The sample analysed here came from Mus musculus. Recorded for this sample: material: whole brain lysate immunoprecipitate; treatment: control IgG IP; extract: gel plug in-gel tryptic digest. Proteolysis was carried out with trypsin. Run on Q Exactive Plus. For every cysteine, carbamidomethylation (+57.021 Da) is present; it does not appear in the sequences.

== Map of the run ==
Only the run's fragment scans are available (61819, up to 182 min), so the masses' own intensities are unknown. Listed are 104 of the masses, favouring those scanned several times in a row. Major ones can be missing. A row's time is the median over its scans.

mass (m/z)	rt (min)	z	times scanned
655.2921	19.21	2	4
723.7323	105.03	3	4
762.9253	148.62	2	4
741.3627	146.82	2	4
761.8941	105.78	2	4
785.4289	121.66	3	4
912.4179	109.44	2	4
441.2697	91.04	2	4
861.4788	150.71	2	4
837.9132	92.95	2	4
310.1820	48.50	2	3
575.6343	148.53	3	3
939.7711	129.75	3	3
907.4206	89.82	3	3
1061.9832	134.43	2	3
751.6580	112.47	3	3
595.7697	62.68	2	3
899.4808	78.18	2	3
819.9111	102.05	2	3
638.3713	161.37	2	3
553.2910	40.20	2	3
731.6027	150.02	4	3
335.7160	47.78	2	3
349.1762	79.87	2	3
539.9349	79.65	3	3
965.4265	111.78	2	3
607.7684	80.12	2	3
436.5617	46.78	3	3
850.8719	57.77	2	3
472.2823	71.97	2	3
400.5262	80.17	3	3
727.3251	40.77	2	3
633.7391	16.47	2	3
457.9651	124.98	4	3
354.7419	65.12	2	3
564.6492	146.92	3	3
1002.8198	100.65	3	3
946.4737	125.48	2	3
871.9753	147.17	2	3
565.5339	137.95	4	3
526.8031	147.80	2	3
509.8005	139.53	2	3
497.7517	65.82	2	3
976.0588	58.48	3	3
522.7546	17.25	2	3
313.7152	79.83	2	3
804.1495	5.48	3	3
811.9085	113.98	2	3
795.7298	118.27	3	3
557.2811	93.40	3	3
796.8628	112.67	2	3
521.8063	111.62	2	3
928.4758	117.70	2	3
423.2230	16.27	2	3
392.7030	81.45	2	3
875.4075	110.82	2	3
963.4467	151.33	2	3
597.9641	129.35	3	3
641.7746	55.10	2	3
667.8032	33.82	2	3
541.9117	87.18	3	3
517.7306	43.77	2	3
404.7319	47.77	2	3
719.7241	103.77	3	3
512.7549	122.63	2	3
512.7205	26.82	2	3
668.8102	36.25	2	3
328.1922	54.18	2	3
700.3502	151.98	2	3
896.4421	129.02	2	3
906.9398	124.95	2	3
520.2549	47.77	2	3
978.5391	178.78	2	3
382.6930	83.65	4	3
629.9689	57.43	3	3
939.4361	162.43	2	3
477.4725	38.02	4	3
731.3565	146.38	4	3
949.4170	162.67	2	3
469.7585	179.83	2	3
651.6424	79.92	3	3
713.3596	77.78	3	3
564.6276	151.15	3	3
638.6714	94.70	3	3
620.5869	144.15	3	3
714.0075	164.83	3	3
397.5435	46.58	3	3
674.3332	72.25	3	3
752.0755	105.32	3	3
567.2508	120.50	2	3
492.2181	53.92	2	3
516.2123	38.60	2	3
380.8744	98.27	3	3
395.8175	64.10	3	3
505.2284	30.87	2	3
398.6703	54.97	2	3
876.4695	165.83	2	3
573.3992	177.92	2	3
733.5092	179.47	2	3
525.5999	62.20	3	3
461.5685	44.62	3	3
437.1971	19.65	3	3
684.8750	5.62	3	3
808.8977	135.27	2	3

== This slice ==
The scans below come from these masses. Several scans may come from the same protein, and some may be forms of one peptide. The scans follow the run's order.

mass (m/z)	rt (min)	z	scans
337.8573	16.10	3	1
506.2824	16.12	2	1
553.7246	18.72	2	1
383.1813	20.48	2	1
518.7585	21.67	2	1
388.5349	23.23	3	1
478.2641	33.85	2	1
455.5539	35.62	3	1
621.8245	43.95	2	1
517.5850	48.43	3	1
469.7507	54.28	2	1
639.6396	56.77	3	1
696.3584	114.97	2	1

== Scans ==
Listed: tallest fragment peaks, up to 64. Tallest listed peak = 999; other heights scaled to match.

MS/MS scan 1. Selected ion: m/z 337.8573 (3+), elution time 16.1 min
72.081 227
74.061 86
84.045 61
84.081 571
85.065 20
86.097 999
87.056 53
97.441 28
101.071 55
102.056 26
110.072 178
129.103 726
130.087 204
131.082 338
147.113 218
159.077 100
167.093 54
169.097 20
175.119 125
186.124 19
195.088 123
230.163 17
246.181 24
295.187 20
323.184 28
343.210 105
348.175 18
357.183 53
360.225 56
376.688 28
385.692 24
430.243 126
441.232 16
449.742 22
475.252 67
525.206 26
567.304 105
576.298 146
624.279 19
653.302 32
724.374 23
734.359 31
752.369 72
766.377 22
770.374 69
Suggested sequence: LKGHTDNVK
Estimated probability: 99%
Alternative assignments: none in contention
Source protein: WD repeat-containing protein 48 (Wdr48, Q8BH57)
Peak annotations:
  72.081 imm. V
  74.061 y(1)^2
  84.081 imm. K-17
  86.097 imm. L/I
  87.056 imm. N
  110.072 imm. H
  129.103 y(1)-18
  130.087 y(1)-17
  147.113 y(1)
  167.093 int. GH-28
  186.124 int. KG
  195.088 int. GH
  246.181 y(2)
  323.184 int. KGH
  348.175 y(6)-18^2
  357.183 y(6)^2
  360.225 y(3)
  376.688 y(7)-18^2
  385.692 y(7)^2
  441.232 y(8)-17^2
  449.742 y(8)^2
  475.252 y(4)
  576.298 y(5)
  752.369 y(7)-18
  766.377 b(7)
  770.374 y(7)

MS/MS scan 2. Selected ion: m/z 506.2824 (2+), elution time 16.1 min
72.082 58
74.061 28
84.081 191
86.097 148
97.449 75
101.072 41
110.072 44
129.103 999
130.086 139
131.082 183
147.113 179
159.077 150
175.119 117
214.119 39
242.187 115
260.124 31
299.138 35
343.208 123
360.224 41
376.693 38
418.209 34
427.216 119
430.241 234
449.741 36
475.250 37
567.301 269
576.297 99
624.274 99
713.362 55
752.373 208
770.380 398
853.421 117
Same neutral mass as scan 1, at another charge and at about the same time. The peaks in common include that scan's y(1), y(3), y(4), y(5), y(7) and y(8)^2.
Suggested sequence: LKGHTDNVK
Estimated probability: 99%
Alternative assignments: none in contention
Source protein: WD repeat-containing protein 48 (Wdr48, Q8BH57)
Peak annotations:
  72.082 imm. V
  74.061 imm. T
  84.081 imm. K-17
  86.097 imm. L/I
  110.072 imm. H
  129.103 y(1)-18
  130.086 y(1)-17
  147.113 y(1)
  242.187 b(2)
  360.224 y(3)
  376.693 y(7)-18^2
  449.741 y(8)^2
  475.250 y(4)
  576.297 y(5)
  713.362 y(6)
  752.373 y(7)-18
  770.380 y(7)

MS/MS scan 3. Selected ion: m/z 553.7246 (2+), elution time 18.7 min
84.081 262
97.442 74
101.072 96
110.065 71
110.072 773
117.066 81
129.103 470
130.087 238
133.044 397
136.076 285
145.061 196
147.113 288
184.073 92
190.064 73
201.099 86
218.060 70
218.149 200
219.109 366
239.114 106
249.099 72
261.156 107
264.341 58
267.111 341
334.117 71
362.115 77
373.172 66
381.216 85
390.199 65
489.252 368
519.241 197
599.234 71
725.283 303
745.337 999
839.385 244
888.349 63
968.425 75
Suggested sequence: GSGCPEEENK
Estimated probability: 99%
Alternative assignments: none in contention
Source protein: Glutamate receptor ionotropic, kainate 3 (Grik3, B1AS29)
Peak annotations:
  84.081 imm. K-17
  117.066 a(2)
  129.103 y(1)-18
  130.087 y(1)-17
  133.044 imm. C(cam)
  145.061 b(2)
  147.113 y(1)
  184.073 b(3)-18
  261.156 y(2)
  334.117 a(4)
  362.115 b(4)
  373.172 y(6)^2
  390.199 y(3)
  519.241 y(4)
  599.234 int. PEEEN
  745.337 y(6)
  888.349 y(7)-17

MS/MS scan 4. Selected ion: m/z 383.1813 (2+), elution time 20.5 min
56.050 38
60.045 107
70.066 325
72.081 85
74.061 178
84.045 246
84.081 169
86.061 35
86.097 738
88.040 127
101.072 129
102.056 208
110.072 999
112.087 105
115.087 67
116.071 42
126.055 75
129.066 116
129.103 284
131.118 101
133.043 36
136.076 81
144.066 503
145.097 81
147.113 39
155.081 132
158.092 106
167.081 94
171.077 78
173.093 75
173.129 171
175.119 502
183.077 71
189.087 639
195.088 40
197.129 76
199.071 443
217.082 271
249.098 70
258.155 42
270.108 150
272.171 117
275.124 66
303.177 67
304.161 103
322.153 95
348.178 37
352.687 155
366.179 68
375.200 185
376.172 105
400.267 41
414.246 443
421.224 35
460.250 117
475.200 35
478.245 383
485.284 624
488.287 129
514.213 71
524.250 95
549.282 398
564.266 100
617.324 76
Suggested sequence: DTAGVM[Oxidation]R
Estimated probability: 99%
Alternative assignments: none in contention
Source protein: Protein phosphatase 1 regulatory subunit 12A (Ppp1r12a, Q9DBR7)
Peak annotations:
  72.081 imm. V
  74.061 imm. T
  88.040 a(1)
  112.087 imm. R-17
  158.092 y(1)-17
  175.119 y(1)
  189.087 a(2)
  199.071 b(2)-18
  217.082 b(2)
  258.155 y(2)-64
  270.108 b(3)-18
  322.153 y(2)
  414.246 y(4)-64
  421.224 y(3)
  478.245 y(4)
  485.284 y(5)-64
  549.282 y(5)

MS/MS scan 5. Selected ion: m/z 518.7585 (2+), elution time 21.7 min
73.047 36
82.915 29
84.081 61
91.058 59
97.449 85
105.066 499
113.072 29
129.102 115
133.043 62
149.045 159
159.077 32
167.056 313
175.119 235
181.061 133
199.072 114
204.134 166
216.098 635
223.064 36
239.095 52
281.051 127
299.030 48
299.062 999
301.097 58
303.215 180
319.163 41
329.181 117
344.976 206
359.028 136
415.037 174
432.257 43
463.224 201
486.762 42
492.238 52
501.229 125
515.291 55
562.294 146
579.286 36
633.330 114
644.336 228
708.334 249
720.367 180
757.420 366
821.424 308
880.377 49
Suggested sequence: SQLEM[Oxidation]EKR
Estimated probability: 99%
Alternative assignments: none in contention
Source protein: Protein phosphatase 1 regulatory subunit 12A (Ppp1r12a, Q9DBR7)
Peak annotations:
  84.081 imm. K-17
  175.119 y(1)
  199.072 b(2)-17
  216.098 b(2)
  303.215 y(2)
  329.181 b(3)
  432.257 y(3)
  486.762 parent-64^2
  515.291 y(4)-64
  579.286 y(4)
  644.336 y(5)-64
  708.334 y(5)
  757.420 y(6)-64
  821.424 y(6)
Likely interfering peptide: ASCSAVGSGSR [z=2] - b(2) 159.077, y(5) 463.224, y(6) 562.294, y(7) 633.330, y(8) 720.367

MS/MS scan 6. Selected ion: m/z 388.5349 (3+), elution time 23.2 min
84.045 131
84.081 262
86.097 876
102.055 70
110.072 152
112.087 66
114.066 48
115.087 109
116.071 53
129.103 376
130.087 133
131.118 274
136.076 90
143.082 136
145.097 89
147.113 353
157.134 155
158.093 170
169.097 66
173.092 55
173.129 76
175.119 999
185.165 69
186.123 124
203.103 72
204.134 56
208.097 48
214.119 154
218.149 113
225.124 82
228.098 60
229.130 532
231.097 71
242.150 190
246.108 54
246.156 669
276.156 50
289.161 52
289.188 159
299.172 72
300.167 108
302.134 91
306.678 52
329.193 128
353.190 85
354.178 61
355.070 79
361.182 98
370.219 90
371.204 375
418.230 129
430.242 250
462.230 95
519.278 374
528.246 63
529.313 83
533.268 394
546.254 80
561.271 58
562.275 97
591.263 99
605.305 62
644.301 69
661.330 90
Suggested sequence: GKEGSSVTEAAK
Estimated probability: 99%
Alternative assignments: none in contention
Source protein: Band 4.1-like protein 3 (Epb41l3, Q9WV92)
Peak annotations:
  84.045 imm. E-18
  84.081 imm. K-17
  102.055 imm. E
  129.103 y(1)-18
  130.087 y(1)-17
  145.097 y(3)^2
  147.113 y(1)
  169.097 b(2)-17
  186.123 b(2)
  218.149 y(2)
  289.188 y(3)
  353.190 y(7)^2
  354.178 b(4)-18
  418.230 y(4)
  519.278 y(5)
  528.246 b(6)-18
  546.254 b(6)

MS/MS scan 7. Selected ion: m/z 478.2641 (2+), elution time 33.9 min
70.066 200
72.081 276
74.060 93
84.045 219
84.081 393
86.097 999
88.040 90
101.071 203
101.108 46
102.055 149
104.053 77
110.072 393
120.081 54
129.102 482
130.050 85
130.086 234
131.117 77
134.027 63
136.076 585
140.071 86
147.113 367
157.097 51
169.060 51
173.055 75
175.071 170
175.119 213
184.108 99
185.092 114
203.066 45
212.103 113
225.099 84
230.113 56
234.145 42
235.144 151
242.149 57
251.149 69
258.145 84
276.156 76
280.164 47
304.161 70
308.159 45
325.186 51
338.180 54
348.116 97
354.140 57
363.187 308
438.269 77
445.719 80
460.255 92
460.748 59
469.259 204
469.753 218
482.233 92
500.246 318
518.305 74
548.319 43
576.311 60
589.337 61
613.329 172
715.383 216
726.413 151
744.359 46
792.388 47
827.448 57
Suggested sequence: QTLLHSEK
Estimated probability: 99%
Alternative assignments: none in contention
Source protein: Protein phosphatase 1 regulatory subunit 12A (Ppp1r12a, Q9DBR7)
Peak annotations:
  74.060 imm. T
  84.045 imm. E-18
  84.081 imm. K-17
  86.097 imm. L/I
  101.071 a(1)
  101.108 imm. K
  102.055 imm. E
  110.072 imm. H
  129.102 y(1)-18
  130.086 y(1)-17
  147.113 y(1)
  212.103 b(2)-18
  225.099 int. HS
  230.113 b(2)
  251.149 int. LH
  258.145 y(2)-18
  276.156 y(2)
  325.186 b(3)-18
  338.180 int. LHS
  354.140 int. HSE
  363.187 y(3)
  438.269 b(4)-18
  469.259 parent-18^2
  469.753 parent-17^2
  482.233 y(4)-18
  500.246 y(4)
  576.311 b(5)-17
  613.329 y(5)
  726.413 y(6)
  792.388 b(7)-17

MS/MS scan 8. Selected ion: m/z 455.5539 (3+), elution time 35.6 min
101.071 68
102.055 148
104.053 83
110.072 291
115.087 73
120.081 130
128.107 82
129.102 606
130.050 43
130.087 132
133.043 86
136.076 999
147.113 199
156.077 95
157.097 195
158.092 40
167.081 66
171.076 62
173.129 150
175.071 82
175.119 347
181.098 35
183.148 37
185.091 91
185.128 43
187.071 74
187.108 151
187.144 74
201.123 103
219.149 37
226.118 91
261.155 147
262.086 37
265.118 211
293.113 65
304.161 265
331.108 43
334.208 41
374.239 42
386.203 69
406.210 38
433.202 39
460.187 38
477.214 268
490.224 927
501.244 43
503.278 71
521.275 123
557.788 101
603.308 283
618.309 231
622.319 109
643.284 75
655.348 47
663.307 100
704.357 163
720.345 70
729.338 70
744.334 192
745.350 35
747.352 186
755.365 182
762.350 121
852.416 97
Suggested sequence: KSTCPSTLGEER
Estimated probability: 99%
Alternative assignments: none in contention
Source protein: Probable thioesterase PNKD (Pnkd, Q69ZP3)
Peak annotations:
  102.055 imm. E
  133.043 imm. C(cam)
  158.092 y(1)-17
  175.119 y(1)
  304.161 y(2)
  433.202 y(3)
  460.187 b(4)-17
  477.214 b(4)
  490.224 y(4)
  603.308 y(5)
  643.284 b(6)-18
  704.357 y(6)
  744.334 b(7)-18
  762.350 b(7)

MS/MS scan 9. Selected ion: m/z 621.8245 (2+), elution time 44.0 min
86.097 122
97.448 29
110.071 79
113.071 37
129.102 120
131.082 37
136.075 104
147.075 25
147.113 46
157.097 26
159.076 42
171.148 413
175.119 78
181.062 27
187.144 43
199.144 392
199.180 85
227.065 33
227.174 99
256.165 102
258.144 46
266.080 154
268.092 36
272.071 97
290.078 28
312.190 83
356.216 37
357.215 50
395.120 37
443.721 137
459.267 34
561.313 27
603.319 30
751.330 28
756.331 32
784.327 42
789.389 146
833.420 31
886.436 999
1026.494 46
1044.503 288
Suggested sequence: VVGTPGGSEVGQR
Estimated probability: 99%
Alternative assignments: none in contention
Source protein: Amyloid-beta A4 precursor protein-binding family A member 1 (Apba1, B2RUJ5)
Peak annotations:
  129.102 int. VG-28
  131.082 int. GT-28
  157.097 int. VG
  159.076 int. GT
  171.148 a(2)
  175.119 y(1)
  199.144 b(2)
  256.165 b(3)
  258.144 int. VGT
  357.215 b(4)
  443.721 y(9)^2
  459.267 y(4)
  789.389 y(8)
  886.436 y(9)
  1026.494 y(11)-18
  1044.503 y(11)

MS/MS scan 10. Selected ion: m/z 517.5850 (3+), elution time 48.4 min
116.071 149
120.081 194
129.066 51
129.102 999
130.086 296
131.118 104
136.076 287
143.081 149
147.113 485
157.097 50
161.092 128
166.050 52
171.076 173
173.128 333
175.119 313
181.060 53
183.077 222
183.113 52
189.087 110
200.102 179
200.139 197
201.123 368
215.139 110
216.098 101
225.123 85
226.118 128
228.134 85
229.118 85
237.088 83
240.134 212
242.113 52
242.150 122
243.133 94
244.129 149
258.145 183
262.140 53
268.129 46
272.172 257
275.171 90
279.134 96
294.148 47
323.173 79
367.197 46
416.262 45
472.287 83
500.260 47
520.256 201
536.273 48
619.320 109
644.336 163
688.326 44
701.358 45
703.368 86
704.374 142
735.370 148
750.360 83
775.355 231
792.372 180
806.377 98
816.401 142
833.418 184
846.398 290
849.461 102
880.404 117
Suggested sequence: AQDLDKTQDELM[Oxidation]K
Estimated probability: 90%
Alternative assignments: none in contention
Source protein: Band 4.1-like protein 3 (Epb41l3, Q9WV92)
Peak annotations:
  129.102 y(1)-18
  130.086 y(1)-17
  147.113 y(1)
  183.077 b(2)-17
  200.102 b(2)
  294.148 y(2)
  536.273 y(4)
  880.404 y(7)

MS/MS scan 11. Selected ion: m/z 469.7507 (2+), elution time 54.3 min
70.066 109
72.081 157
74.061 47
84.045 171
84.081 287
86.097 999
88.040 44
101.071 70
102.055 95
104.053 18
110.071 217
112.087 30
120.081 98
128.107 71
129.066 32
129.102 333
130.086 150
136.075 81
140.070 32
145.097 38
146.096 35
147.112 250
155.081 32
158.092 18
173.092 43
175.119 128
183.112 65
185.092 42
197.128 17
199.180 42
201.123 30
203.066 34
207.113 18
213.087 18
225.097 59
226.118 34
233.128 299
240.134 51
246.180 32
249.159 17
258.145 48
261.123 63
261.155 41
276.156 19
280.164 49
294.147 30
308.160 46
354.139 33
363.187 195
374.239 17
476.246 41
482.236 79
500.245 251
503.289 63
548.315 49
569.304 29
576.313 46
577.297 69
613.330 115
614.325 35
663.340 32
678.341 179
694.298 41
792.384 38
Relative to scan 7, the neutral mass is about 17.03 Da lighter. Recurring here: that scan's y(1), y(2), y(3), y(4) and y(5). Shifted by that mass: that scan's b(2) to 213.087.
Suggested sequence: [Gln->pyro-Glu]-QTLLHSEK
Estimated probability: 99%
Alternative assignments: none in contention
Source protein: Protein phosphatase 1 regulatory subunit 12A (Ppp1r12a, Q9DBR7)
Peak annotations:
  74.061 imm. T
  84.045 a(1)
  84.081 imm. K-17
  86.097 imm. L/I
  101.071 imm. Q
  102.055 imm. E
  110.071 imm. H
  129.102 y(1)-18
  130.086 y(1)-17
  147.112 y(1)
  185.092 a(2)
  213.087 b(2)
  225.097 int. HS
  258.145 y(2)-18
  276.156 y(2)
  308.160 b(3)-18
  354.139 int. HSE
  363.187 y(3)
  482.236 y(4)-18
  500.245 y(4)
  548.315 a(5)
  576.313 b(5)
  613.330 y(5)
  663.340 b(6)
  792.384 b(7)

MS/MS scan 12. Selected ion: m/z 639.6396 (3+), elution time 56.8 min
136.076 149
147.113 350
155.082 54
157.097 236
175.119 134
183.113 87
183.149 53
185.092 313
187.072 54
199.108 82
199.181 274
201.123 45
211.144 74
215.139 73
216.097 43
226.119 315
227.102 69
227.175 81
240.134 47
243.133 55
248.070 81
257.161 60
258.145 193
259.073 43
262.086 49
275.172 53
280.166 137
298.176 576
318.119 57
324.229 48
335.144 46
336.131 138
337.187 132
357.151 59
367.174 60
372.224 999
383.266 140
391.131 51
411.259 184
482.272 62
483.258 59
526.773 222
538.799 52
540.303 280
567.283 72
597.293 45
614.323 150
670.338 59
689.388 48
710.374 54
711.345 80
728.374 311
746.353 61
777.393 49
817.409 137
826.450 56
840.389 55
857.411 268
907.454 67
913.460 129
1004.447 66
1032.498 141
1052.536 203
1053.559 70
Suggested sequence: SPLIESTANM[Oxidation]ENNQPQK
Estimated probability: 99%
Alternative assignments: none in contention
Source protein: Protein phosphatase 1 regulatory subunit 12A (Ppp1r12a, Q9DBR7)
Peak annotations:
  147.113 y(1)
  157.097 a(2)
  183.149 int. PL-28
  185.092 b(2)
  199.181 int. LI-28
  211.144 int. PL
  215.139 int. IE-28
  226.119 int. QP
  227.175 int. LI
  243.133 int. IE
  257.161 y(2)-18
  258.145 y(2)-17
  262.086 int. NM[Oxidation]
  275.172 y(2)
  280.166 b(3)-18
  298.176 b(3)
  324.229 int. PLI
  357.151 int. NNQ
  372.224 y(3)
  383.266 a(4)
  391.131 int. NM[Oxidation]E
  411.259 b(4)
  482.272 y(4)-18
  483.258 y(4)-17
  540.303 b(5)
  597.293 y(5)-17
  614.323 y(5)
  710.374 b(7)-18
  711.345 y(6)-17
  840.389 y(7)-17
  857.411 y(7)
  913.460 b(9)
  1004.447 y(8)

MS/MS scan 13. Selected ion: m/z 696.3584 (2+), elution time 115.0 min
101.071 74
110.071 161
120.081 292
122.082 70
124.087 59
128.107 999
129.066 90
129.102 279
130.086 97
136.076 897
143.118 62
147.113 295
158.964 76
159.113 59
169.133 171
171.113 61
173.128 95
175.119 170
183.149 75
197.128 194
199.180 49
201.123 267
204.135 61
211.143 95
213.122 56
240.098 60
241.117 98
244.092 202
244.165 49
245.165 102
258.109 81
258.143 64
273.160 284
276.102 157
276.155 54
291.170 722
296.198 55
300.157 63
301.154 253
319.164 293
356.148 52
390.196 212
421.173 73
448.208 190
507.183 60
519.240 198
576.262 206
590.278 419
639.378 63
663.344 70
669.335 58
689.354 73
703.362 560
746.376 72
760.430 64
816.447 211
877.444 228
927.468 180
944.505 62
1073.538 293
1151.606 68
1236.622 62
Suggested sequence: [Acetyl]-LYEQILAENEK
Estimated probability: 90%
Alternative assignments: none in contention
Source protein: Protein phosphatase 1 regulatory subunit 12A (Ppp1r12a, Q9DBR7)
Peak annotations:
  101.071 imm. Q
  128.107 a(1)
  129.102 y(1)-18
  130.086 y(1)-17
  136.076 imm. Y
  147.113 y(1)
  240.098 int. EQ-18
  244.092 int. EN
  258.109 int. EQ
  258.143 y(2)-18
  276.155 y(2)
  291.170 a(2)
  301.154 b(2)-18
  319.164 b(2)
  390.196 y(3)
  421.173 int. YEQ
  448.208 b(3)
  519.240 y(4)
  576.262 b(4)
  590.278 y(5)
  689.354 b(5)
  703.362 y(6)
  816.447 y(7)
  927.468 y(8)-17
  944.505 y(8)
  1073.538 y(9)
  1236.622 y(10)

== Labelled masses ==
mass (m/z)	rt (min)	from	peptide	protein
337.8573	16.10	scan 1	LKGHTDNVK	Wdr48
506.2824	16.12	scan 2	LKGHTDNVK	Wdr48
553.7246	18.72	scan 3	GSGCPEEENK	Grik3
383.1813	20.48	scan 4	DTAGVM[Oxidation]R	Ppp1r12a
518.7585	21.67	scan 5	SQLEM[Oxidation]EKR	Ppp1r12a
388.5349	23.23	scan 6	GKEGSSVTEAAK	Epb41l3
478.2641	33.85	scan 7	QTLLHSEK	Ppp1r12a
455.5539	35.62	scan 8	KSTCPSTLGEER	Pnkd
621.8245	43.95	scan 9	VVGTPGGSEVGQR	Apba1
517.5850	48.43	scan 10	AQDLDKTQDELM[Oxidation]K	Epb41l3
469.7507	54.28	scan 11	[Gln->pyro-Glu]-QTLLHSEK	Ppp1r12a
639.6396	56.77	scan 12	SPLIESTANM[Oxidation]ENNQPQK	Ppp1r12a
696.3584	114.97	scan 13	[Acetyl]-LYEQILAENEK	Ppp1r12a

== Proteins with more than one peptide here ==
- Scans 4, 5, 7, 11, 12 and 13: 5 peptides of Protein phosphatase 1 regulatory subunit 12A (Ppp1r12a, Q9DBR7). These scans cover residues 287-294, 299-315, 463-469, 934-944 and 977-984 of its 1029 residues.
- Scans 6 and 10: 2 peptides of Band 4.1-like protein 3 (Epb41l3, Q9WV92). These scans cover residues 557-569 and 735-746 of its 929 residues.